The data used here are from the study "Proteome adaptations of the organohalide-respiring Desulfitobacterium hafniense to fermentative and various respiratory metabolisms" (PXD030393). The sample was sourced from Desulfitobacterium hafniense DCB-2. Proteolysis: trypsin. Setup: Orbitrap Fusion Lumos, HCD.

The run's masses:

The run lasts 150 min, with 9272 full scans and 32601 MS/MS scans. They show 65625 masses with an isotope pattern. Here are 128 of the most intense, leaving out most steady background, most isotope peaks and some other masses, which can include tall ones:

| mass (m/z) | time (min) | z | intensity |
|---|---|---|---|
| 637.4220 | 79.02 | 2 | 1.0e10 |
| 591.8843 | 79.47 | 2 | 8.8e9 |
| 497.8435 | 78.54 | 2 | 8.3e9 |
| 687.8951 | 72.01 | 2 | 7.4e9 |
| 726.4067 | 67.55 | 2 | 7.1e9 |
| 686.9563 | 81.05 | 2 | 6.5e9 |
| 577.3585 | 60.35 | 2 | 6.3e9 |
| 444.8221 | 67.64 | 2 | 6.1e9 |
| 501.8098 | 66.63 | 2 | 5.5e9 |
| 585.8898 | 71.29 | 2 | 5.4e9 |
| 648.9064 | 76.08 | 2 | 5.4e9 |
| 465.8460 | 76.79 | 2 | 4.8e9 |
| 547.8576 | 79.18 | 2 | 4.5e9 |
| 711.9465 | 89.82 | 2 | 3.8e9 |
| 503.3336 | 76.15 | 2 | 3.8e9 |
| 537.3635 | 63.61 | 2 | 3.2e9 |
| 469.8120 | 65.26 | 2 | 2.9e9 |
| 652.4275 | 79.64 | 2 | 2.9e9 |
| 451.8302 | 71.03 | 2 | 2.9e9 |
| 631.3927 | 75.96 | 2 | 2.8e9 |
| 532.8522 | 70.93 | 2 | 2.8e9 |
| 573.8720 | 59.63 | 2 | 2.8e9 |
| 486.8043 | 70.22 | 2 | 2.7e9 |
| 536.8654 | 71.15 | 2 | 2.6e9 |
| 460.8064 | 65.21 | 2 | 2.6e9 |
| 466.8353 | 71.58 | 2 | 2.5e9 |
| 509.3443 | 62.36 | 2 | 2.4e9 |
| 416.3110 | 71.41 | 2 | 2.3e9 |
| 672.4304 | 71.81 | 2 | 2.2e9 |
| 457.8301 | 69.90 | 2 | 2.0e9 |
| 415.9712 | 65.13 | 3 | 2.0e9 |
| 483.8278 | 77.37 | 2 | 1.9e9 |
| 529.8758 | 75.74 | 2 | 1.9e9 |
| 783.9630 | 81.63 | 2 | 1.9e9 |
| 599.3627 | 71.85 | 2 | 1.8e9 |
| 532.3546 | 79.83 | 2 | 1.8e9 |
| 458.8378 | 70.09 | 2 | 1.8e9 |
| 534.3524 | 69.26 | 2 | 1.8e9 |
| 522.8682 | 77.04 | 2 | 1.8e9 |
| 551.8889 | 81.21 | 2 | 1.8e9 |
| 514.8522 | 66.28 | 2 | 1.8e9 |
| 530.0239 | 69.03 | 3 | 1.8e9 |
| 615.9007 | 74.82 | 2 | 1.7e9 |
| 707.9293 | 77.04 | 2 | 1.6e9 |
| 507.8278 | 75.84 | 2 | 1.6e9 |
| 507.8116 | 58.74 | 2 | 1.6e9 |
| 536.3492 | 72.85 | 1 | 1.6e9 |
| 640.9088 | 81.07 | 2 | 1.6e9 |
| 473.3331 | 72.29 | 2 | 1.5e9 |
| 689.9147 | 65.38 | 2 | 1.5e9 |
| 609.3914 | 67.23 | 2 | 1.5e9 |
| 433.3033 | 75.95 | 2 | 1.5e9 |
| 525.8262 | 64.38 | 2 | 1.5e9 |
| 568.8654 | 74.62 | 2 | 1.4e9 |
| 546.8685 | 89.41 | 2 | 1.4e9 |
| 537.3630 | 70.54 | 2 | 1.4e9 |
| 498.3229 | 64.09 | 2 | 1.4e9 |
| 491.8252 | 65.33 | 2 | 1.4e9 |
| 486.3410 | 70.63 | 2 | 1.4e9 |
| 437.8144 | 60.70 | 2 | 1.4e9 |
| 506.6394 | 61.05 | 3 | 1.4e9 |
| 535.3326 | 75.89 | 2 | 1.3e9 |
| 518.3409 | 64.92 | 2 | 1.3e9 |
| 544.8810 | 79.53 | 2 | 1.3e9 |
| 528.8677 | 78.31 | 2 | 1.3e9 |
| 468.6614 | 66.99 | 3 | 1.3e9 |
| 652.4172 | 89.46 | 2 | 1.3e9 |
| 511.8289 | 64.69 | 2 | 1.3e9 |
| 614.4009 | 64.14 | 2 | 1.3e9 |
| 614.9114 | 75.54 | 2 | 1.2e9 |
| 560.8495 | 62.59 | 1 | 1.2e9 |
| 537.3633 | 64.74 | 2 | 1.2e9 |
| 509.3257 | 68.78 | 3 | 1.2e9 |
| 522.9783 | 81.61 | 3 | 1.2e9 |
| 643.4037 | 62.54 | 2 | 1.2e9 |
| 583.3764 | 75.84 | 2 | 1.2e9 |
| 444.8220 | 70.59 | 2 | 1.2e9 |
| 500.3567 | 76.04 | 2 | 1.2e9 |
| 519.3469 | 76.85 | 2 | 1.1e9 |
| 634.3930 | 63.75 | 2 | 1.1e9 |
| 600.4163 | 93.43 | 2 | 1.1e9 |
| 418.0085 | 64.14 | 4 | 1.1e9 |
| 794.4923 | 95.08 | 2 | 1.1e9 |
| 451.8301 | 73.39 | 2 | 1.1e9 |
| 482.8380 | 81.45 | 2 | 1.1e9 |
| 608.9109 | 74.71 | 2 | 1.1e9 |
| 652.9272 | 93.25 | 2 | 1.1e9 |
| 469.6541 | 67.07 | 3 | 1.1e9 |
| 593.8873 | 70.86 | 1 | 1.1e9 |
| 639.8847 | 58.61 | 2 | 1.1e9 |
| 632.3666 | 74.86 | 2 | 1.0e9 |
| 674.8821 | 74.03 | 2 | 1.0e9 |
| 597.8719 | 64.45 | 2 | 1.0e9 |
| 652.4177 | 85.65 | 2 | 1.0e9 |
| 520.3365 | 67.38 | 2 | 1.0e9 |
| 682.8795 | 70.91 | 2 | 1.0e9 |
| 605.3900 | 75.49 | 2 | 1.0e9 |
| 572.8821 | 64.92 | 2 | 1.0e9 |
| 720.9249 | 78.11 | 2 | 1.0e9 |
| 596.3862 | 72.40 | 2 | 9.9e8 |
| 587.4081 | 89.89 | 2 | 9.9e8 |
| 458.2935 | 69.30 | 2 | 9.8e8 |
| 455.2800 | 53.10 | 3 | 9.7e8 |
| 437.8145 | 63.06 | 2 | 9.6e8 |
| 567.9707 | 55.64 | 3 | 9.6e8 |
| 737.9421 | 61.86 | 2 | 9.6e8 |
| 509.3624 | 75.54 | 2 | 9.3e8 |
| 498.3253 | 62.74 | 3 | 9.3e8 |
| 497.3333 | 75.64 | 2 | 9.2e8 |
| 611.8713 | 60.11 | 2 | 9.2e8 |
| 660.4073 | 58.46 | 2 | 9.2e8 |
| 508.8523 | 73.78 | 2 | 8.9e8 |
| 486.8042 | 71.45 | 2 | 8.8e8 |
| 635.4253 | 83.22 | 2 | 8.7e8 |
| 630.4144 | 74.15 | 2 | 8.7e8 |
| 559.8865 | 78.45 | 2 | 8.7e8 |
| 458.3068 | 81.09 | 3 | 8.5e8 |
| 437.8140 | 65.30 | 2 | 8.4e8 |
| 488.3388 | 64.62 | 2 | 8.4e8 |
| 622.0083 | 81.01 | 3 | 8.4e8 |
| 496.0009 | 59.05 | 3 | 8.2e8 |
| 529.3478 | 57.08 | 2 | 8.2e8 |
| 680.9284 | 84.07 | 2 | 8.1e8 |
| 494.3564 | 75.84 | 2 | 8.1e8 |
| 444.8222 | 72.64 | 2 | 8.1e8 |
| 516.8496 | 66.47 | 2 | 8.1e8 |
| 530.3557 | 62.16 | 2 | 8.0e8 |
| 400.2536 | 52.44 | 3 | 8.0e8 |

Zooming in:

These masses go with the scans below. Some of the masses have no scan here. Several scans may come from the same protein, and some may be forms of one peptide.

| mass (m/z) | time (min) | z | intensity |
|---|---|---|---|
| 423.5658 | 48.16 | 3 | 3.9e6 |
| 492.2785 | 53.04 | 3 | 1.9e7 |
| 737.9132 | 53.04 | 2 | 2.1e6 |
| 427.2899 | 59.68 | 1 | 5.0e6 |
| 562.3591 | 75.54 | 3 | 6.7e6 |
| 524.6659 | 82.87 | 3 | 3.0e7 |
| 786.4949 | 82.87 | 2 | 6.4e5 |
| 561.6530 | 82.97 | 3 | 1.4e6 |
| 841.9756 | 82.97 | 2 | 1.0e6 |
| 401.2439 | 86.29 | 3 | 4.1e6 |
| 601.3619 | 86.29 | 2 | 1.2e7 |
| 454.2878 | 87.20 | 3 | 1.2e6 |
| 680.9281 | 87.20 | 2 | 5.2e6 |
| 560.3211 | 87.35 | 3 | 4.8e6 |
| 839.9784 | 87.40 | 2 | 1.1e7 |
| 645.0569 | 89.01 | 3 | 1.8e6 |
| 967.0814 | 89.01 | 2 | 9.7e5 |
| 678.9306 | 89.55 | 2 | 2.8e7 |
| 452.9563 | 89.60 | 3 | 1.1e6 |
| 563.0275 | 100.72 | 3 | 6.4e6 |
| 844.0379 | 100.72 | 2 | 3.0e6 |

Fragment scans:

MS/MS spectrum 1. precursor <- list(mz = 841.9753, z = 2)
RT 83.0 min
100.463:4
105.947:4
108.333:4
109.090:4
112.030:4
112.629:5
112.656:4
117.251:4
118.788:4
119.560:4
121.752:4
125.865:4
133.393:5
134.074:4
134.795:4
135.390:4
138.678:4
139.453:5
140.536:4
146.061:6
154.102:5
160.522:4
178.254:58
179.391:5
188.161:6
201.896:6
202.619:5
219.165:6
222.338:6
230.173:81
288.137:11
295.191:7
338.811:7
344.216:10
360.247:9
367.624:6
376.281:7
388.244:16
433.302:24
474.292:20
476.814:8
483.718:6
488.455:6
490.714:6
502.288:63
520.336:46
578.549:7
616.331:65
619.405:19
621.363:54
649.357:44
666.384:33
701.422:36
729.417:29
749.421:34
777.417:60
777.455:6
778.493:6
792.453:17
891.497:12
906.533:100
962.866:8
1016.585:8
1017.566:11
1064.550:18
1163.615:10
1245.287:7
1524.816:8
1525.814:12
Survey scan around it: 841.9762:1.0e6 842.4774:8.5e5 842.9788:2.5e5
Peak annotations: 376.281 is y1 +K(tmt); 433.302 is y2 +G; 520.336 is y3 +S; 619.405 is y4 +V; 906.533 is y6 +PW(kyn); 388.244 is b2 +(tmt)-GT; 502.288 is b3 +N; 649.357 is b4 +F; 777.417 is b5 +Q; 1064.550 is b7 +PW(kyn); 1163.615 is b8 +V; 792.453 is y5-NH3; 1016.585 is y7-H2O; 1017.566 is y7-NH3; 360.247 is a2; 474.292 is a3; 621.363 is a4; 749.421 is a5; 288.137 is internal PW(kyn); 230.173 is cleaved tag
Interpretation: (tmt)-GTNFQPW(kyn)VSGK(tmt) [very likely, 90%]
Source protein: 3-isopropylmalate dehydratase large subunit (leuC, Q24XT4)

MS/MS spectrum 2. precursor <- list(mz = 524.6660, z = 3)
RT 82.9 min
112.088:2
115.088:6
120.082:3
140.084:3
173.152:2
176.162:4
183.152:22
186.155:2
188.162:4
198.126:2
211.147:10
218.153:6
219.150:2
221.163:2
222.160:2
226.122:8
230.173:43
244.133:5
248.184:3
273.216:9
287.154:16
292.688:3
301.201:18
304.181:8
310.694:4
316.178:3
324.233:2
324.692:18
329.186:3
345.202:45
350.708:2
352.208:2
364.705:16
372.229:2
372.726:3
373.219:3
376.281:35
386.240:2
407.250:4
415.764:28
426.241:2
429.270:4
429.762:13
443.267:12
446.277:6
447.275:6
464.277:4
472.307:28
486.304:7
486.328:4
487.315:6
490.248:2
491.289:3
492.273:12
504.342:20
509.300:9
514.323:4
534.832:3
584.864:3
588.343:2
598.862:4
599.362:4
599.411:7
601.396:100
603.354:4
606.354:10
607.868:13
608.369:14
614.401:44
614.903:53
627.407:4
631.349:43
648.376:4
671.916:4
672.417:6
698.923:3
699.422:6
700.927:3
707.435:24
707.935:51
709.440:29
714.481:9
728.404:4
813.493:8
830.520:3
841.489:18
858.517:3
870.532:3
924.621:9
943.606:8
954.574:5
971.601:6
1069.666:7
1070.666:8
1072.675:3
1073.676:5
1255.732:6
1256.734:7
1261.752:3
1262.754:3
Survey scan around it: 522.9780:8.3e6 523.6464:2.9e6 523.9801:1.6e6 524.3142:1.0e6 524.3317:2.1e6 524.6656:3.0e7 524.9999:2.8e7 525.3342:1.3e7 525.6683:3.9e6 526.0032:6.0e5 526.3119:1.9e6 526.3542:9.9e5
Peak annotations: 376.281 is y1 +K(tmt); 504.342 is y2 +Q; 601.396 is y3 +P; 301.201 is y3^2+; 714.481 is y4 +I; 924.621 is y6 +PI; 614.401 is y8^2+ +FR; 345.202 is b1 +(tmt)-D; 492.273 is b2 +F; 648.376 is b3 +R; 324.692 is b3^2+; 373.219 is b4^2+ +P; 858.517 is b5 +I; 429.762 is b5^2+; 971.601 is b6 +I; 486.304 is b6^2+; 534.832 is b7^2+ +P; 598.862 is b8^2+ +Q; 486.328 is y2-H2O; 487.315 is y2-NH3; 292.688 is y3-NH3^2+; 631.349 is b3-NH3; 316.178 is b3-NH3^2+; 728.404 is b4-NH3; 364.705 is b4-NH3^2+; 841.489 is b5-NH3; 954.574 is b6-NH3; 464.277 is a2; 830.520 is a5; 943.606 is a6; 183.152 is internal PI-CO; 198.126 is internal PQ-CO; 211.147 is internal PI; 226.122 is internal PQ; 304.181 is internal FR; 324.233 is internal PII; 514.323 is internal FRPI; 112.088 is immonium R-NH3; 120.082 is immonium F; 230.173 is cleaved tag; 599.362 is b8^2+ M+1; 614.903 is y8^2+ M+1
Interpretation: (tmt)-DFRPIIPQK(tmt) [near certain, 99%]
Source protein: 3-hydroxyacyl-CoA dehydrogenase NAD-binding (Dhaf_4532, B8FWN5)

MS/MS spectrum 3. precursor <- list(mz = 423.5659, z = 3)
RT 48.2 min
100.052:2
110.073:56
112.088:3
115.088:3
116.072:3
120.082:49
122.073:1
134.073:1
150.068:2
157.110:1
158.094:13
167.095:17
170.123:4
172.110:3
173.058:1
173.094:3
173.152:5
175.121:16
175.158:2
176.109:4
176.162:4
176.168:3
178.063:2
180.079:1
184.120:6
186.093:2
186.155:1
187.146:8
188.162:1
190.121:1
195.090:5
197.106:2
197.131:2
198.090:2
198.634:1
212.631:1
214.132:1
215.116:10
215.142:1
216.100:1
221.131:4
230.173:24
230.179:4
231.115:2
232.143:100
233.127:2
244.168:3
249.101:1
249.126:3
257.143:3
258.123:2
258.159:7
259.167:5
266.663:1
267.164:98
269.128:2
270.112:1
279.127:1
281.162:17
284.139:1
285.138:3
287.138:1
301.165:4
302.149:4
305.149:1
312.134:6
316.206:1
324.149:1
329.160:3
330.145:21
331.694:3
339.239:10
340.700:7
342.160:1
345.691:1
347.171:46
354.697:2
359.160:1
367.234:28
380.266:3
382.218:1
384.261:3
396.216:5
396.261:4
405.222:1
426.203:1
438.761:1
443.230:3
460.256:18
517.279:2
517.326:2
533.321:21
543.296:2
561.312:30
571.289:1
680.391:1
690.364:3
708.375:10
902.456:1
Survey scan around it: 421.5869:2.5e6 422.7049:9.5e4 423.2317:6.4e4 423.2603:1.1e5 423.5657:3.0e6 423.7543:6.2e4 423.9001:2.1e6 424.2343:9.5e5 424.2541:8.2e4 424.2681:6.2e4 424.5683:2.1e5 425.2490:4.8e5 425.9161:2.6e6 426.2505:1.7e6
Peak annotations: 175.121 is y1 +R; 232.143 is y2 +G; 347.171 is y3 +N(deam); 460.256 is y4 +I; 902.456 is y8; 367.234 is b1 +(tmt)-H; 184.120 is b1^2+; 212.631 is b2^2+ +G; 561.312 is b3 +H; 281.162 is b3^2+; 354.697 is b4^2+ +F; 405.222 is b5^2+ +T; 157.110 is y1-H2O; 158.094 is y1-NH3; 214.132 is y2-H2O; 215.116 is y2-NH3; 329.160 is y3-H2O; 330.145 is y3-NH3; 443.230 is y4-NH3; 345.691 is b4-H2O^2+; 396.216 is b5-H2O^2+; 339.239 is a1; 396.261 is a2; 533.321 is a3; 167.095 is internal GH-CO; 173.058 is internal N(deam)G; 187.146 is internal TI-CO; 195.090 is internal GH; 197.131 is internal TI-H2O; 215.142 is internal TI; 221.131 is internal FT-CO; 231.115 is internal FT-H2O; 249.126 is internal FT; 257.143 is internal HF-CO; 285.138 is internal HF; 342.160 is internal GHF; 110.073 is immonium H; 112.088 is immonium R-NH3; 120.082 is immonium F; 230.173 is cleaved tag
Interpretation: (tmt)-HGHFTIN(deam)GR [near certain, 99%]
Source protein: Small ribosomal subunit protein uS4 (rpsD, B8G1Z3)

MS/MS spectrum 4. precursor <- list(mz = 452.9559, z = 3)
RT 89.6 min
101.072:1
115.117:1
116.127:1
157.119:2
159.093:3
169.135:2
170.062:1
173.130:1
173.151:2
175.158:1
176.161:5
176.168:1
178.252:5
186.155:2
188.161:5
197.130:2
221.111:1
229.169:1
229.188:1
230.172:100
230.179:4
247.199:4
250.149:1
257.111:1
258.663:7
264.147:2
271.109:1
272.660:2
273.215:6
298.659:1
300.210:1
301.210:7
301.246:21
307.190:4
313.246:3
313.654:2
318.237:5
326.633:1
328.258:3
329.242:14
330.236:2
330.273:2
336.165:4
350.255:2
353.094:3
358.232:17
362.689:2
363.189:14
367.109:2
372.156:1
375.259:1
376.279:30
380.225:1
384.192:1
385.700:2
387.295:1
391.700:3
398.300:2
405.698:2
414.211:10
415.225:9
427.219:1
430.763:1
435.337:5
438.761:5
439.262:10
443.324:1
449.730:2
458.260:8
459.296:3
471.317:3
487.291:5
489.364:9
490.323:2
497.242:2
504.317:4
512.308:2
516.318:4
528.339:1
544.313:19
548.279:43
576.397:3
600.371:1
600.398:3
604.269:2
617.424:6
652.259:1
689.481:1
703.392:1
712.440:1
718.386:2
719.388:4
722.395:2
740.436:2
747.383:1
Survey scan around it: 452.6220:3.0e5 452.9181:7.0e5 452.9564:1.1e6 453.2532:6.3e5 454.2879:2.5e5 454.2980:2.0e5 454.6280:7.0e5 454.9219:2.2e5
Peak annotations: 376.279 is y1 +K(tmt); 489.364 is y2 +I; 617.424 is y3 +Q; 358.232 is b1 +(tmt)-Q; 544.313 is b2 +W; 740.436 is b4 +PV; 600.398 is y3-NH3; 330.236 is a1; 516.318 is a2; 712.440 is a4; 101.072 is immonium Q; 159.093 is immonium W; 230.172 is cleaved tag
Interpretation: (tmt)-QWPVQIK(tmt) [very likely, 95%]
Source protein: 4Fe-4S ferredoxin iron-sulfur binding domain protein (Dhaf_0675, B8FVV4)

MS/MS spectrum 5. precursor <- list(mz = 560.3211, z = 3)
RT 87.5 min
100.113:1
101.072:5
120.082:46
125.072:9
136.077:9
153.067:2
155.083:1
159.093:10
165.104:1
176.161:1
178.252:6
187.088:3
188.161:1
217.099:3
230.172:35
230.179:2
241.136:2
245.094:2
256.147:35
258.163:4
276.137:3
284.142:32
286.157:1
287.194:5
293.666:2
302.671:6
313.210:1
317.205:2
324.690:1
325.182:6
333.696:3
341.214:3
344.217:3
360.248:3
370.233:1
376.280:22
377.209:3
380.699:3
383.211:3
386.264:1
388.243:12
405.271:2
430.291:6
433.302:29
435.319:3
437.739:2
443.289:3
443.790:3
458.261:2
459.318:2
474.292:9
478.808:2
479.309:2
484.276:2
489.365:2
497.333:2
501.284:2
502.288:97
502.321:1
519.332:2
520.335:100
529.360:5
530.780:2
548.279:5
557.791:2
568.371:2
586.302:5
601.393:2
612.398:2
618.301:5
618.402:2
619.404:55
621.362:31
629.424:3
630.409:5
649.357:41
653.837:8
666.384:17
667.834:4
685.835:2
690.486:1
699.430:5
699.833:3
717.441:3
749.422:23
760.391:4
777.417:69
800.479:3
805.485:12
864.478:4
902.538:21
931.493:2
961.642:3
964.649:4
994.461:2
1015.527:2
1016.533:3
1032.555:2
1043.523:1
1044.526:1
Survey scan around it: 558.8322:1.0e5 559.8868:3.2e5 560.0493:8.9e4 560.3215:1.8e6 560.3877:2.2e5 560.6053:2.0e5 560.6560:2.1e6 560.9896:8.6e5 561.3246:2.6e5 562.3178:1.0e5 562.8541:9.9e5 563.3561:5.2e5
Relative to scan 1, the neutral mass is about 3.99 Da lighter. Recurring here: that scan's b2, b3, b4, b5, y1, y2, y3 and y4. Moved by the same mass: that scan's y6 to 902.538.
Peak annotations: 376.280 is y1 +K(tmt); 433.302 is y2 +G; 520.335 is y3 +S; 619.404 is y4 +V; 805.485 is y5 +W; 902.538 is y6 +P; 287.194 is b1 +(tmt)-G; 388.243 is b2 +T; 502.288 is b3 +N; 649.357 is b4 +F; 777.417 is b5 +Q; 502.321 is y3-H2O; 601.393 is y4-H2O; 370.233 is b2-H2O; 484.276 is b3-H2O; 760.391 is b5-NH3; 1043.523 is b7-NH3; 360.248 is a2; 474.292 is a3; 621.362 is a4; 749.422 is a5; 256.147 is internal PW-CO; 258.163 is internal WV-CO; 276.137 is internal FQ; 284.142 is internal PW; 286.157 is internal WV; 383.211 is internal PWV; 101.072 is immonium Q; 120.082 is immonium F; 159.093 is immonium W; 230.172 is cleaved tag; 1044.526 is b7-NH3 M+1
Interpretation: (tmt)-GTNFQPWVSGK(tmt) [near certain, 99%]
Source protein: 3-isopropylmalate dehydratase large subunit (leuC, Q24XT4)

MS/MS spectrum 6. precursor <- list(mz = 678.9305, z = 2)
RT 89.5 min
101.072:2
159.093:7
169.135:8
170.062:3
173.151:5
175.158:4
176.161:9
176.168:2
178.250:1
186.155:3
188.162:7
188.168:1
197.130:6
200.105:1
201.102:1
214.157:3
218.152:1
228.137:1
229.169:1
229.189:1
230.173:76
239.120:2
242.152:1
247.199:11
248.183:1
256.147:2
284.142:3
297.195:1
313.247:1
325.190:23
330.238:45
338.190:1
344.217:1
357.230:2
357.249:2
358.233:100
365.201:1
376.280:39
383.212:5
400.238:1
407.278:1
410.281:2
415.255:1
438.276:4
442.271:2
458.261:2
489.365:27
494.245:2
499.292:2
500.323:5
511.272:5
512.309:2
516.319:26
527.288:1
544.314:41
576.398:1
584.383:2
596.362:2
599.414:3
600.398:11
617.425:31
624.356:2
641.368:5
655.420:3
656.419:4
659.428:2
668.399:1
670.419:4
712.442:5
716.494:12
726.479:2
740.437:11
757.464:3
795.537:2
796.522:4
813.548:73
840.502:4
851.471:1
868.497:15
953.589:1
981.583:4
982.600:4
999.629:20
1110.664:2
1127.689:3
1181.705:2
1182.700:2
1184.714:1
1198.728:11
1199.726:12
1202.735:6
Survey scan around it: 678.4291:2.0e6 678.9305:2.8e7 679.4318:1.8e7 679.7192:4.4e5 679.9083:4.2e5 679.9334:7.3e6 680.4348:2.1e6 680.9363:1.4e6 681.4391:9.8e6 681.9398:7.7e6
The same neutral mass as scan 4, in a different charge state and at about the same time. Shared peaks include scan 4's b1, b2, b4, y1, y2 and y3.
Peak annotations: 376.280 is y1 +K(tmt); 489.365 is y2 +I; 617.425 is y3 +Q; 716.494 is y4 +V; 813.548 is y5 +P; 407.278 is y5^2+; 999.629 is y6 +W; 500.323 is y6^2+; 358.233 is b1 +(tmt)-Q; 544.314 is b2 +W; 641.368 is b3 +P; 740.437 is b4 +V; 868.497 is b5 +Q; 981.583 is b6 +I; 599.414 is y3-H2O; 600.398 is y3-NH3; 796.522 is y5-NH3; 982.600 is y6-NH3; 527.288 is b2-NH3; 851.471 is b5-NH3; 330.238 is a1; 516.319 is a2; 712.442 is a4; 840.502 is a5; 953.589 is a6; 670.419 is precursor-NH3^2+; 169.135 is internal PV-CO; 197.130 is internal PV; 214.157 is internal QI-CO; 228.137 is internal VQ; 242.152 is internal QI; 256.147 is internal WP-CO; 284.142 is internal WP; 325.190 is internal PVQ; 383.212 is internal WPV; 438.276 is internal PVQI; 511.272 is internal WPVQ; 101.072 is immonium Q; 159.093 is immonium W; 230.173 is cleaved tag
Interpretation: (tmt)-QWPVQIK(tmt) [near certain, 99%]
Source protein: 4Fe-4S ferredoxin iron-sulfur binding domain protein (Dhaf_0675, B8FVV4)

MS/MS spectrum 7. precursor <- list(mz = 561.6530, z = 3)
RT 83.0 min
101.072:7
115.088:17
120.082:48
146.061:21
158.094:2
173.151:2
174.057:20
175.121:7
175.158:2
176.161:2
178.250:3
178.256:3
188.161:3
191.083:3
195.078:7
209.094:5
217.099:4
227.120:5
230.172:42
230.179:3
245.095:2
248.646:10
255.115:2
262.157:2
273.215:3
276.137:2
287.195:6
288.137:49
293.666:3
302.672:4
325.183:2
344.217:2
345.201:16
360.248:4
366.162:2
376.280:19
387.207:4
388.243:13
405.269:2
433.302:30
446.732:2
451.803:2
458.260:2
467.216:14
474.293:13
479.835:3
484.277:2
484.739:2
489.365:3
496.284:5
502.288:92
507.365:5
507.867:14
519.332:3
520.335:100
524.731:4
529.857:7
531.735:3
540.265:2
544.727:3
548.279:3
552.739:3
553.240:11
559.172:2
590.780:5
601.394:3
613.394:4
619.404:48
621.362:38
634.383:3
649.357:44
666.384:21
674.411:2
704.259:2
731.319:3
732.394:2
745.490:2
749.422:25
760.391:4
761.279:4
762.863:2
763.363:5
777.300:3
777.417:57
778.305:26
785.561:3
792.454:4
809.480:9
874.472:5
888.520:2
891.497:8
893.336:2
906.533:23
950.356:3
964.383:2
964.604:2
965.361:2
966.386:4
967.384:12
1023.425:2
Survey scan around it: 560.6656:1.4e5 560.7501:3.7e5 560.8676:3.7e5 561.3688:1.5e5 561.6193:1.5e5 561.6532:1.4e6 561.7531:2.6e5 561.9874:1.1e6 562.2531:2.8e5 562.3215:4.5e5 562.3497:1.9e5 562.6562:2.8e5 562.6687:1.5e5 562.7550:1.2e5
Same neutral mass as scan 1, in a different charge state and at about the same time. Recurring here: scan 1's b3, b4, b5, y1, y2, y3, y4 and y6.
Peak annotations: 376.280 is y1 +K(tmt); 433.302 is y2 +G; 520.335 is y3 +S; 619.404 is y4 +V; 809.480 is y5 +W(kyn); 906.533 is y6 +P; 287.195 is b1 +(tmt)-G; 388.243 is b2 +T; 502.288 is b3 +N; 649.357 is b4 +F; 777.417 is b5 +Q; 874.472 is b6 +P; 601.394 is y4-H2O; 792.454 is y5-NH3; 888.520 is y6-H2O; 484.277 is b3-H2O; 760.391 is b5-NH3; 360.248 is a2; 474.293 is a3; 621.362 is a4; 749.422 is a5; 276.137 is internal FQ; 288.137 is internal PW(kyn); 387.207 is internal PW(kyn)V; 101.072 is immonium Q; 120.082 is immonium F; 230.172 is cleaved tag
Interpretation: (tmt)-GTNFQPW(kyn)VSGK(tmt) [very likely, 90%]
Source protein: 3-isopropylmalate dehydratase large subunit (leuC, Q24XT4)

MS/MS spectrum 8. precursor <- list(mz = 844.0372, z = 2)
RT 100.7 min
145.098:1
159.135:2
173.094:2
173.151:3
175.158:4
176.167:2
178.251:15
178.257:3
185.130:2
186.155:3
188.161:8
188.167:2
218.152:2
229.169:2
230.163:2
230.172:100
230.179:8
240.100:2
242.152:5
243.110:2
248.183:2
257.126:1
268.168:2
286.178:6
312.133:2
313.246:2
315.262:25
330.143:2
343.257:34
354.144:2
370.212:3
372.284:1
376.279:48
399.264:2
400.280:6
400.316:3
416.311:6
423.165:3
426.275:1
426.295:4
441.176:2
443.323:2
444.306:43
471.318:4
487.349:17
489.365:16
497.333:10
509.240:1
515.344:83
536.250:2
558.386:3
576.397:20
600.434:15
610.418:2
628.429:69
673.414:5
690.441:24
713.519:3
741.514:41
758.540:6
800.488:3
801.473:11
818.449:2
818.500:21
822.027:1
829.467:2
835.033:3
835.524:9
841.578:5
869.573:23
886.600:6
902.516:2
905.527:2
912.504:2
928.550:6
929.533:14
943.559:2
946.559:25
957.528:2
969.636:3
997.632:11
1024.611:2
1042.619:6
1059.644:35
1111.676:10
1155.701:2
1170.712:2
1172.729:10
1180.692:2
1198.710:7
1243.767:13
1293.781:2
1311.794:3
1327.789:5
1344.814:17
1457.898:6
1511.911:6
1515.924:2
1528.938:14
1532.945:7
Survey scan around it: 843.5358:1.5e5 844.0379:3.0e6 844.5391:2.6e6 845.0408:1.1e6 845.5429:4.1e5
Peak annotations: 376.279 is y1 +K(tmt); 489.365 is y2 +L; 576.397 is y3 +S; 690.441 is y4 +N; 818.500 is y5 +Q; 946.559 is y6 +Q; 1059.644 is y7 +L; 1172.729 is y8 +I; 1243.767 is y9 +A; 1344.814 is y10 +T; 343.257 is b1 +(tmt)-L; 444.306 is b2 +T; 515.344 is b3 +A; 628.429 is b4 +I; 741.514 is b5 +L; 869.573 is b6 +Q; 997.632 is b7 +Q; 1111.676 is b8 +N; 1198.710 is b9 +S; 1311.794 is b10 +L; 558.386 is y3-H2O; 673.414 is y4-NH3; 800.488 is y5-H2O; 801.473 is y5-NH3; 928.550 is y6-H2O; 929.533 is y6-NH3; 1042.619 is y7-NH3; 1155.701 is y8-NH3; 1327.789 is y10-NH3; 426.295 is b2-H2O; 497.333 is b3-H2O; 610.418 is b4-H2O; 1180.692 is b9-H2O; 1293.781 is b10-H2O; 315.262 is a1; 416.311 is a2; 487.349 is a3; 600.434 is a4; 713.519 is a5; 841.578 is a6; 969.636 is a7; 1170.712 is a9; 835.033 is precursor-H2O^2+; 835.524 is precursor-NH3^2+; 145.098 is internal TA-CO; 173.094 is internal TA; 185.130 is internal AI; 242.152 is internal LQ; 243.110 is internal QN; 257.126 is internal QQ; 268.168 is internal TAI-H2O; 286.178 is internal TAI; 312.133 is internal QNS-H2O; 330.143 is internal QNS; 370.212 is internal LQQ; 399.264 is internal TAIL; 426.275 is internal AILQ; 230.172 is cleaved tag
Interpretation: (tmt)-LTAILQQNSLK(tmt) [near certain, 99%]
Source protein: 4Fe-4S ferredoxin iron-sulfur binding domain protein (Dhaf_0675, B8FVV4)

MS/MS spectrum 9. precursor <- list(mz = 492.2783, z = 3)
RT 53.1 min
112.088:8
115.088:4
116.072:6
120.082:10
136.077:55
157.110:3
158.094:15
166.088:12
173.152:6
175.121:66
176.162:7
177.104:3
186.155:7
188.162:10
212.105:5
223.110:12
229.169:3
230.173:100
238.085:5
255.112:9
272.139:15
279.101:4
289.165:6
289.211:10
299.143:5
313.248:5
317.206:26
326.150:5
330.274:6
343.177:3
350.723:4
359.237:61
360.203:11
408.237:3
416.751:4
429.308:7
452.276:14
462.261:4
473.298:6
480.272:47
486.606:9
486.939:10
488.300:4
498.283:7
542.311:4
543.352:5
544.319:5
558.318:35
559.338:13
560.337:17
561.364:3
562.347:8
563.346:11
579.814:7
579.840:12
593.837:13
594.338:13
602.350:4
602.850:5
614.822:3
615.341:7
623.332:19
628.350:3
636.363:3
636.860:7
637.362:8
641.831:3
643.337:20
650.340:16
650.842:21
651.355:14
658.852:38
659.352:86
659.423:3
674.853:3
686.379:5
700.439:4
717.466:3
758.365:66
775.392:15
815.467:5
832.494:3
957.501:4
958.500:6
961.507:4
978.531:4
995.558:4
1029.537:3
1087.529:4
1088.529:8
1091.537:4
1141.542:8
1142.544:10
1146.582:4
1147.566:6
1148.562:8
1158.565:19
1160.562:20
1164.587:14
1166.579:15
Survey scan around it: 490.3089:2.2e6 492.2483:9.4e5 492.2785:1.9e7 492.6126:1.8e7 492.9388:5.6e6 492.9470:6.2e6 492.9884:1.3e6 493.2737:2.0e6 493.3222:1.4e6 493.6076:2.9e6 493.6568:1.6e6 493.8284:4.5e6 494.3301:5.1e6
Peak annotations: 175.121 is y1 +R; 289.165 is y2 +N; 360.203 is y3 +A; 717.466 is y4 +K(tmt); 359.237 is y4^2+; 832.494 is y5 +D; 416.751 is y5^2+; 995.558 is y6 +Y; 498.283 is y6^2+; 579.814 is y7^2+ +Y; 317.206 is b1 +(tmt)-S; 480.272 is b2 +Y; 643.337 is b3 +Y; 758.365 is b4 +D; 558.318 is b5^2+ +K(tmt); 593.837 is b6^2+ +A; 157.110 is y1-H2O; 158.094 is y1-NH3; 272.139 is y2-NH3; 343.177 is y3-NH3; 700.439 is y4-NH3; 350.723 is y4-NH3^2+; 815.467 is y5-NH3; 408.237 is y5-NH3^2+; 978.531 is y6-NH3; 462.261 is b2-H2O; 289.211 is a1; 452.276 is a2; 615.341 is a3; 486.606 is precursor-NH3^3+; 279.101 is internal YD; 429.308 is internal K(tmt)A; 473.298 is internal DK(tmt); 543.352 is internal K(tmt)AN; 636.363 is internal YDK(tmt); 112.088 is immonium R-NH3; 136.077 is immonium Y; 230.173 is cleaved tag; 486.939 is precursor-NH3^3+ M+1; 594.338 is b6^2+ M+1
Interpretation: (tmt)-SYYDK(tmt)ANR [near certain, 99%]
Source protein: Small ribosomal subunit protein uS4 (rpsD, B8G1Z3)

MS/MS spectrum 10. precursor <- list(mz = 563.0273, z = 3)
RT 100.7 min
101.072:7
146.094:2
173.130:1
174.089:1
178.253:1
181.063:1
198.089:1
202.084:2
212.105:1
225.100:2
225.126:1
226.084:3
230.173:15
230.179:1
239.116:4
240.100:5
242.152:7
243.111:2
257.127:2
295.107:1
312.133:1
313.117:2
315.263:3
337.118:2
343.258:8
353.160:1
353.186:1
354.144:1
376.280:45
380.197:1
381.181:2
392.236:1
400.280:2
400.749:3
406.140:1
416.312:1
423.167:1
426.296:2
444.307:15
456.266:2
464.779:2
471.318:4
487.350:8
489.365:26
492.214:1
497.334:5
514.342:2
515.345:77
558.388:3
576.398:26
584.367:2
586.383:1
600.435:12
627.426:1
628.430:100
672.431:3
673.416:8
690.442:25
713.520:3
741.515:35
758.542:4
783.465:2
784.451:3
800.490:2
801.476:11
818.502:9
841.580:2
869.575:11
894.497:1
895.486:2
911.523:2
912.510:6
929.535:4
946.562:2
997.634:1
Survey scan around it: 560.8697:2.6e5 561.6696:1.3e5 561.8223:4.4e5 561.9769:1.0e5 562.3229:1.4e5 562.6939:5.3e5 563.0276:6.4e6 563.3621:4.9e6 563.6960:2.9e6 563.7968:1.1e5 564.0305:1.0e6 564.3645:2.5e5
Same neutral mass as scan 8, in a different charge state and at about the same time. Shared peaks include that scan's b6, b7, y1, y2, y3, y4, y5 and y6.
Peak annotations: 376.280 is y1 +K(tmt); 489.365 is y2 +L; 576.398 is y3 +S; 690.442 is y4 +N; 818.502 is y5 +Q; 946.562 is y6 +Q; 343.258 is b1 +(tmt)-L; 444.307 is b2 +T; 515.345 is b3 +A; 628.430 is b4 +I; 741.515 is b5 +L; 869.575 is b6 +Q; 997.634 is b7 +Q; 558.388 is y3-H2O; 672.431 is y4-H2O; 673.416 is y4-NH3; 800.490 is y5-H2O; 801.476 is y5-NH3; 400.749 is y5-H2O^2+; 929.535 is y6-NH3; 464.779 is y6-H2O^2+; 426.296 is b2-H2O; 497.334 is b3-H2O; 315.263 is a1; 416.312 is a2; 487.350 is a3; 600.435 is a4; 713.520 is a5; 841.580 is a6; 174.089 is internal NS-CO; 202.084 is internal NS; 242.152 is internal LQ; 243.111 is internal QN; 257.127 is internal QQ; 101.072 is immonium Q; 230.173 is cleaved tag
Interpretation: (tmt)-LTAILQQNSLK(tmt) [near certain, 99%]
Source protein: 4Fe-4S ferredoxin iron-sulfur binding domain protein (Dhaf_0675, B8FVV4)

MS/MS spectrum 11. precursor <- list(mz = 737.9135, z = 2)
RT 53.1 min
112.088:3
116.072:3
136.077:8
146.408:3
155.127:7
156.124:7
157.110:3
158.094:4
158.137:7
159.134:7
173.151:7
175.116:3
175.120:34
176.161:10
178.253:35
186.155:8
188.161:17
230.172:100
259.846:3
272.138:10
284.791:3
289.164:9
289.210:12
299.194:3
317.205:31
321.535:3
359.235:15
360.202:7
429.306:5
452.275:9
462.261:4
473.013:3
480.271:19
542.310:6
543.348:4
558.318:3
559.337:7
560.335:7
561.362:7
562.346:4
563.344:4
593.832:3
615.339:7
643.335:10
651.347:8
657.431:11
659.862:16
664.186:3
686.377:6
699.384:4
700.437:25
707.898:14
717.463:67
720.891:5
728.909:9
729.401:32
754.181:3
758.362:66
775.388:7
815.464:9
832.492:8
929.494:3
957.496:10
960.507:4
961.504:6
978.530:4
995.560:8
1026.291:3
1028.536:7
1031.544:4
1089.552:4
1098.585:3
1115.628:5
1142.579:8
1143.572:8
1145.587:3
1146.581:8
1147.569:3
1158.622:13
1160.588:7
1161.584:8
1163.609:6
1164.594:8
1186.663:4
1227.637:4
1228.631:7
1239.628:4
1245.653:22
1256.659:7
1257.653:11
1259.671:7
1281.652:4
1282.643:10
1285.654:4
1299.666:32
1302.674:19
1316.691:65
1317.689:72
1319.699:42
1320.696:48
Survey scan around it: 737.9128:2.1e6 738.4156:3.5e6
Same neutral mass as scan 9, at another charge and at about the same time. Shared peaks include scan 9's b6^2+, y1, y2, y3, y4, y4^2+, y5 and y6.
Peak annotations: 175.120 is y1 +R; 289.164 is y2 +N; 360.202 is y3 +A; 717.463 is y4 +K(tmt); 359.235 is y4^2+; 832.492 is y5 +D; 995.560 is y6 +Y; 1158.622 is y7 +Y; 317.205 is b1 +(tmt)-S; 480.271 is b2 +Y; 643.335 is b3 +Y; 758.362 is b4 +D; 1115.628 is b5 +K(tmt); 558.318 is b5^2+; 1186.663 is b6 +A; 593.832 is b6^2+; 157.110 is y1-H2O; 158.094 is y1-NH3; 272.138 is y2-NH3; 700.437 is y4-NH3; 815.464 is y5-NH3; 978.530 is y6-NH3; 462.261 is b2-H2O; 289.210 is a1; 452.275 is a2; 615.339 is a3; 728.909 is precursor-H2O^2+; 729.401 is precursor-NH3^2+; 543.348 is internal K(tmt)AN; 112.088 is immonium R-NH3; 136.077 is immonium Y; 230.172 is cleaved tag
Interpretation: (tmt)-SYYDK(tmt)ANR [near certain, 99%]
Source protein: Small ribosomal subunit protein uS4 (rpsD, B8G1Z3)

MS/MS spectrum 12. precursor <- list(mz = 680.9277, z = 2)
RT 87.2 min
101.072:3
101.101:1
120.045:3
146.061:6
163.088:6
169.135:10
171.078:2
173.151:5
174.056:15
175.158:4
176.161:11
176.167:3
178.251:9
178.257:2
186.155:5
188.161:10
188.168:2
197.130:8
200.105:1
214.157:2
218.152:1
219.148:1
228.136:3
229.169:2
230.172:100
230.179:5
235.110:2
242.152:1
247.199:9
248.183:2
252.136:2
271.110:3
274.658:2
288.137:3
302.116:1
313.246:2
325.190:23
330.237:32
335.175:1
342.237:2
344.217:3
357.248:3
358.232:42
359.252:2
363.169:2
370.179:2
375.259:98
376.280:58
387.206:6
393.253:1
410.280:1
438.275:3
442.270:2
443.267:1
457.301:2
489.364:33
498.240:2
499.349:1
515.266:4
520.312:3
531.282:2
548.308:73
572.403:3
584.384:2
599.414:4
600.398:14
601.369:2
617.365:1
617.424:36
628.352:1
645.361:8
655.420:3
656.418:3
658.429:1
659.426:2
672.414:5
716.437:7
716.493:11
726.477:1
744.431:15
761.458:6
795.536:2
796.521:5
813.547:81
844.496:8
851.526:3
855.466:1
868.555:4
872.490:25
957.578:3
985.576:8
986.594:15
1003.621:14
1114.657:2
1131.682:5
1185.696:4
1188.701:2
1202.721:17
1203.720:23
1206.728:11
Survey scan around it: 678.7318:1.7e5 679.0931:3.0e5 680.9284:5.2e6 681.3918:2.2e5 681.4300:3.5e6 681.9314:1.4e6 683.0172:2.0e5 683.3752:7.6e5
Against scan 6, the neutral mass is about 3.99 Da heavier. Recurring here: scan 6's b1, y1, y2, y3, y4 and y5. Shifted by that mass: scan 6's b2 to 548.308, b3 to 645.361, b4 to 744.431, b5 to 872.490, b6 to 985.576.
Peak annotations: 376.280 is y1 +K(tmt); 489.364 is y2 +I; 617.424 is y3 +Q; 716.493 is y4 +V; 813.547 is y5 +P; 1003.621 is y6 +W(kyn); 358.232 is b1 +(tmt)-Q; 548.308 is b2 +W(kyn); 645.361 is b3 +P; 744.431 is b4 +V; 872.490 is b5 +Q; 985.576 is b6 +I; 359.252 is y1-NH3; 599.414 is y3-H2O; 600.398 is y3-NH3; 796.521 is y5-NH3; 986.594 is y6-NH3; 531.282 is b2-NH3; 855.466 is b5-NH3; 330.237 is a1; 520.312 is a2; 617.365 is a3; 716.437 is a4; 844.496 is a5; 957.578 is a6; 672.414 is precursor-NH3^2+; 169.135 is internal PV-CO; 197.130 is internal PV; 214.157 is internal QI-CO; 228.136 is internal VQ; 242.152 is internal QI; 288.137 is internal W(kyn)P; 325.190 is internal PVQ; 387.206 is internal W(kyn)PV; 438.275 is internal PVQI; 515.266 is internal W(kyn)PVQ; 101.072 is immonium Q; 230.172 is cleaved tag
Interpretation: (tmt)-QW(kyn)PVQIK(tmt) [very likely, 90%]
Source protein: 4Fe-4S ferredoxin iron-sulfur binding domain protein (Dhaf_0675, B8FVV4)

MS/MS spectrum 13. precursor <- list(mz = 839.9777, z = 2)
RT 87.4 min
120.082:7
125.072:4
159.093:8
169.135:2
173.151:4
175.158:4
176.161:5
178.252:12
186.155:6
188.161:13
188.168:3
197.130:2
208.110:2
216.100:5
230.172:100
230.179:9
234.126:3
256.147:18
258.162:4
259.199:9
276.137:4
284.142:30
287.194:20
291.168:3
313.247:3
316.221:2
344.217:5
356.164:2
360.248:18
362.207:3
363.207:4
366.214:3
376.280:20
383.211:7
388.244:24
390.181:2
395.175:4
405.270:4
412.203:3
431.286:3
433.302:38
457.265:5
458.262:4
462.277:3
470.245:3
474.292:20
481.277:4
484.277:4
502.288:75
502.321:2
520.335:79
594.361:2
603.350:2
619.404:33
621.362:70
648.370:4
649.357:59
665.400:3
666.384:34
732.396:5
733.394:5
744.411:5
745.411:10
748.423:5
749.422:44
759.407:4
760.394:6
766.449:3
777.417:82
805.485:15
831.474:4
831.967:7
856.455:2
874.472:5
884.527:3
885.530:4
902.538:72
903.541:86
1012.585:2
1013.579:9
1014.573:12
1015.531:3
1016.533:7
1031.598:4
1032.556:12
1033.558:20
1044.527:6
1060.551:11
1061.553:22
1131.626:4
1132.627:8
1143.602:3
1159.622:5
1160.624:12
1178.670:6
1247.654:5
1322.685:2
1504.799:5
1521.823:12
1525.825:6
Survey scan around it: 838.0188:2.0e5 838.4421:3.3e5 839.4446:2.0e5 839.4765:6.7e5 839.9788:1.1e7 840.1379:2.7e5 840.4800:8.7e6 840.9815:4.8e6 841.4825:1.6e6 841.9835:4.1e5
The same neutral mass as scan 5, in a different charge state and at about the same time. Shared peaks include that scan's b4, b5, y1, y2, y3, y4, y5 and y6.
Peak annotations: 376.280 is y1 +K(tmt); 433.302 is y2 +G; 520.335 is y3 +S; 619.404 is y4 +V; 805.485 is y5 +W; 902.538 is y6 +P; 287.194 is b1 +(tmt)-G; 388.244 is b2 +T; 502.288 is b3 +N; 649.357 is b4 +F; 777.417 is b5 +Q; 874.472 is b6 +P; 1060.551 is b7 +W; 1159.622 is b8 +V; 502.321 is y3-H2O; 884.527 is y6-H2O; 1012.585 is y7-H2O; 1013.579 is y7-NH3; 484.277 is b3-H2O; 759.407 is b5-H2O; 760.394 is b5-NH3; 856.455 is b6-H2O; 259.199 is a1; 360.248 is a2; 474.292 is a3; 621.362 is a4; 749.422 is a5; 1032.556 is a7; 1131.626 is a8; 216.100 is internal TN; 256.147 is internal PW-CO; 276.137 is internal FQ; 284.142 is internal PW; 383.211 is internal PWV; 390.181 is internal NFQ; 412.203 is internal QPW; 470.245 is internal PWVS; 120.082 is immonium F; 159.093 is immonium W; 230.172 is cleaved tag; 885.530 is y6-H2O M+1; 1014.573 is y7-NH3 M+1
Interpretation: (tmt)-GTNFQPWVSGK(tmt) [near certain, 99%]
Source protein: 3-isopropylmalate dehydratase large subunit (leuC, Q24XT4)

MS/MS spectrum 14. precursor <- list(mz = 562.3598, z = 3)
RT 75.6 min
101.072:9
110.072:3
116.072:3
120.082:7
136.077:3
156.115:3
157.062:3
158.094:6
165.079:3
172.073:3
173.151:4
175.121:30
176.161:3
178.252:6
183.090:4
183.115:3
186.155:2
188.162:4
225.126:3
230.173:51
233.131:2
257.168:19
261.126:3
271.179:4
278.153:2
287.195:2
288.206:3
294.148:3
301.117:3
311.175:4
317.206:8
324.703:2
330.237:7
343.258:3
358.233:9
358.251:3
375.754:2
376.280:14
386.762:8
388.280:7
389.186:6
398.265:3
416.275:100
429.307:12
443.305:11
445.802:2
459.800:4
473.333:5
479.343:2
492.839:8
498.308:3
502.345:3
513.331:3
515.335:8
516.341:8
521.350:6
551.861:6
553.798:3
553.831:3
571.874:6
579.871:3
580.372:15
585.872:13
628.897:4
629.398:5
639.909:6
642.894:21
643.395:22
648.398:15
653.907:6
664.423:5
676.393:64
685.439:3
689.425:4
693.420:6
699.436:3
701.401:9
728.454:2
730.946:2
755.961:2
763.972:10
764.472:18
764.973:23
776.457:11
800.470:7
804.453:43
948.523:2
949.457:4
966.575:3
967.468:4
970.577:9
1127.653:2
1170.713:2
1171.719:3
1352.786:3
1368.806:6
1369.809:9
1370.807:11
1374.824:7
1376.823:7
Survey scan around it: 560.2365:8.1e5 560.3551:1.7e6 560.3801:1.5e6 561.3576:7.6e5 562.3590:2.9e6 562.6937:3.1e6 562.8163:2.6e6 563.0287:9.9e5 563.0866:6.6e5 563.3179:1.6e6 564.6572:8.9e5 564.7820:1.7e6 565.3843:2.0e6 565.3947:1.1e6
Peak annotations: 175.121 is y1 +R; 288.206 is y2 +L; 515.335 is y4 +NL; 701.401 is y6 +GE; 800.470 is y7 +V; 970.577 is y9 +GI; 664.423 is y10^2+ +K(tmt); 358.233 is b1 +(tmt)-Q; 358.251 is b2^2+ +K(tmt); 386.762 is b3^2+ +G; 443.305 is b4^2+ +I; 492.839 is b5^2+ +V; 521.350 is b6^2+ +G; 585.872 is b7^2+ +E; 642.894 is b8^2+ +N; 699.436 is b9^2+ +L; 158.094 is y1-NH3; 271.179 is y2-NH3; 498.308 is y4-NH3; 330.237 is a1; 301.117 is internal GEN; 101.072 is immonium Q; 230.173 is cleaved tag; 643.395 is b8^2+ M+1
Interpretation: (tmt)-QK(tmt)GIVGENLLR [near certain, 99%]
Source protein: Small ribosomal subunit protein uS4 (rpsD, B8G1Z3)

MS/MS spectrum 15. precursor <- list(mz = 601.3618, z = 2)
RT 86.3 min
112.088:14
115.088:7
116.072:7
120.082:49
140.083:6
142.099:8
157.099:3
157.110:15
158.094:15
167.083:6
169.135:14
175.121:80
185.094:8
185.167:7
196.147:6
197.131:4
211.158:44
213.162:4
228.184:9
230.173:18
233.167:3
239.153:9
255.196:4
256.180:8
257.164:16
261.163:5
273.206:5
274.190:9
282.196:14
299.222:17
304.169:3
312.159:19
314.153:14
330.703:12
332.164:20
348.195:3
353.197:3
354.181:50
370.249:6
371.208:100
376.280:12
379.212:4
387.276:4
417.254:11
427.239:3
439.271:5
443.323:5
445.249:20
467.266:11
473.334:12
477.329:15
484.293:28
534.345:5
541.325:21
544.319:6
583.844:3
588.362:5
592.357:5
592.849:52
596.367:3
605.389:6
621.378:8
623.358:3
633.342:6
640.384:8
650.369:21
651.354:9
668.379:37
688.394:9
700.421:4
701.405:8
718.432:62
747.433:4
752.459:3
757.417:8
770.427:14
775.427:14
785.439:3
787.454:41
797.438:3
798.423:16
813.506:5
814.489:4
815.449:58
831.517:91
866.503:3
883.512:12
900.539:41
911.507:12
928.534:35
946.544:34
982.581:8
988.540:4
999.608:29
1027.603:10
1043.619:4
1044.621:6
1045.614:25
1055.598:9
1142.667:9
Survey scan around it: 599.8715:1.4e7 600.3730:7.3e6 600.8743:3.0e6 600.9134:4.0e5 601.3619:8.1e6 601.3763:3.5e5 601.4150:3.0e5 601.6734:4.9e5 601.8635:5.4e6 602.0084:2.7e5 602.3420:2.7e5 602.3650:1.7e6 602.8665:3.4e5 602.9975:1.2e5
Peak annotations: 175.121 is y1 +R; 274.190 is y2 +V; 387.276 is y3 +L; 534.345 is y4 +F; 621.378 is y5 +S; 718.432 is y6 +P; 831.517 is y7 +I; 946.544 is y8 +D; 1045.614 is y9 +V; 256.180 is b2 +RV; 371.208 is b3 +D; 484.293 is b4 +I; 668.379 is b6 +PS; 815.449 is b7 +F; 928.534 is b8 +L; 1027.603 is b9 +V; 157.110 is y1-H2O; 158.094 is y1-NH3; 257.164 is y2-NH3; 370.249 is y3-NH3; 700.421 is y6-H2O; 701.405 is y6-NH3; 813.506 is y7-H2O; 814.489 is y7-NH3; 239.153 is b2-NH3; 353.197 is b3-H2O; 354.181 is b3-NH3; 467.266 is b4-NH3; 650.369 is b6-H2O; 651.354 is b6-NH3; 797.438 is b7-H2O; 798.423 is b7-NH3; 911.507 is b8-NH3; 228.184 is a2; 640.384 is a6; 787.454 is a7; 900.539 is a8; 999.608 is a9; 592.357 is precursor-H2O^2+; 592.849 is precursor-NH3^2+; 157.099 is internal PS-CO; 167.083 is internal PS-H2O; 185.094 is internal PS; 185.167 is internal LV-CO; 213.162 is internal LV; 233.167 is internal FL-CO; 261.163 is internal FL; 314.153 is internal PSF-H2O; 332.164 is internal PSF; 348.195 is internal SFL; 445.249 is internal IPSF; 544.319 is internal PSFLV; 112.088 is immonium R-NH3; 120.082 is immonium F
Interpretation: RVDIPSFLVR [near certain, 99%]
Source protein: Small ribosomal subunit protein uS4 (rpsD, B8G1Z3)

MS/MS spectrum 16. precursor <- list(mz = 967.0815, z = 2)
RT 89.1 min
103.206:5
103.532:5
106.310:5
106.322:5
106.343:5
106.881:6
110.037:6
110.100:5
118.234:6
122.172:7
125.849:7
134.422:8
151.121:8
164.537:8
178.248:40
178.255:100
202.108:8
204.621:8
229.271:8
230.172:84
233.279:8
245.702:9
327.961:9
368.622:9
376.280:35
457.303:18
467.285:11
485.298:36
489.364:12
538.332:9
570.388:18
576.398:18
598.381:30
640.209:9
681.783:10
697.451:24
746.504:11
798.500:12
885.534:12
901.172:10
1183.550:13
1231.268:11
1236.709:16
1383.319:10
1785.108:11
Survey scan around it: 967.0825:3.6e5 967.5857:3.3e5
Peak annotations: 376.280 is y1 +K(tmt); 489.364 is y2 +L; 576.398 is y3 +S; 746.504 is y5 +GI; 1236.709 is y10; 485.298 is b3 +(tmt)-PGT; 598.381 is b4 +I; 697.451 is b5 +V; 798.500 is b6 +T; 885.534 is b7 +S; 467.285 is b3-H2O; 457.303 is a3; 570.388 is a4; 230.172 is cleaved tag
Interpretation: (tmt)-PGTIVTSNTSGISLK(tmt) [near certain, 99%]
Source protein: 3-hydroxyacyl-CoA dehydrogenase NAD-binding (Dhaf_4532, B8FWN5)

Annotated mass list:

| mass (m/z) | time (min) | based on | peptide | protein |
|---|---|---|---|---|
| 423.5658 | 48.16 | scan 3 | (tmt)-HGHFTIN(deam)GR | rpsD |
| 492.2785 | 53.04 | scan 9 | (tmt)-SYYDK(tmt)ANR | rpsD |
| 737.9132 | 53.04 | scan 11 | (tmt)-SYYDK(tmt)ANR | rpsD |
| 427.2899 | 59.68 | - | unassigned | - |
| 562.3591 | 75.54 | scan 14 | (tmt)-QK(tmt)GIVGENLLR | rpsD |
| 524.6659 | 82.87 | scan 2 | (tmt)-DFRPIIPQK(tmt) | 3-hydroxyacyl-CoA dehydrogenase NAD-binding (B8FWN5) |
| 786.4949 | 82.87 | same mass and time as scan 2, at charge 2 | (tmt)-DFRPIIPQK(tmt) | 3-hydroxyacyl-CoA dehydrogenase NAD-binding (B8FWN5) |
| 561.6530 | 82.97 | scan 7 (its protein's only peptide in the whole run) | (tmt)-GTNFQPW(kyn)VSGK(tmt) | leuC (rests on one peptide) |
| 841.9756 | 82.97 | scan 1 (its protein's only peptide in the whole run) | (tmt)-GTNFQPW(kyn)VSGK(tmt) | leuC (rests on one peptide) |
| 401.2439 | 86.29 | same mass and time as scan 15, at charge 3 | RVDIPSFLVR | rpsD |
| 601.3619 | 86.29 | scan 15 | RVDIPSFLVR | rpsD |
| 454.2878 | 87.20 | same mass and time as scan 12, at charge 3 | (tmt)-QW(kyn)PVQIK(tmt) | 4Fe-4S ferredoxin iron-sulfur binding domain protein (B8FVV4) |
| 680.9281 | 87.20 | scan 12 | (tmt)-QW(kyn)PVQIK(tmt) | 4Fe-4S ferredoxin iron-sulfur binding domain protein (B8FVV4) |
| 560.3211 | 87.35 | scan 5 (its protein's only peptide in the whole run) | (tmt)-GTNFQPWVSGK(tmt) | leuC (rests on one peptide) |
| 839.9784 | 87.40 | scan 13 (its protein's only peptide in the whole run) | (tmt)-GTNFQPWVSGK(tmt) | leuC (rests on one peptide) |
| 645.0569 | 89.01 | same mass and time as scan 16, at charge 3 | (tmt)-PGTIVTSNTSGISLK(tmt) | 3-hydroxyacyl-CoA dehydrogenase NAD-binding (B8FWN5) |
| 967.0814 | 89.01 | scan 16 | (tmt)-PGTIVTSNTSGISLK(tmt) | 3-hydroxyacyl-CoA dehydrogenase NAD-binding (B8FWN5) |
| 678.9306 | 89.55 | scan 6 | (tmt)-QWPVQIK(tmt) | 4Fe-4S ferredoxin iron-sulfur binding domain protein (B8FVV4) |
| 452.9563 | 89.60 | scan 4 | (tmt)-QWPVQIK(tmt) | 4Fe-4S ferredoxin iron-sulfur binding domain protein (B8FVV4) |
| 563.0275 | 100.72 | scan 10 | (tmt)-LTAILQQNSLK(tmt) | 4Fe-4S ferredoxin iron-sulfur binding domain protein (B8FVV4) |
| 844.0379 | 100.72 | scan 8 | (tmt)-LTAILQQNSLK(tmt) | 4Fe-4S ferredoxin iron-sulfur binding domain protein (B8FVV4) |

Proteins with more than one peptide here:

- Scans 2 and 16: 2 peptides of 3-hydroxyacyl-CoA dehydrogenase NAD-binding (Dhaf_4532, B8FWN5). These scans cover residues 126-140 and 698-706 of its 795 residues.
- Scans 3, 9, 11, 14 and 15: 4 peptides of Small ribosomal subunit protein uS4 (rpsD, B8G1Z3). These scans cover residues 77-95 and 123-141 of its 208 residues.
- Scans 4, 6, 8, 10 and 12: 2 peptides of 4Fe-4S ferredoxin iron-sulfur binding domain protein (Dhaf_0675, B8FVV4). These scans cover residues 129-135 and 189-199 of its 249 residues.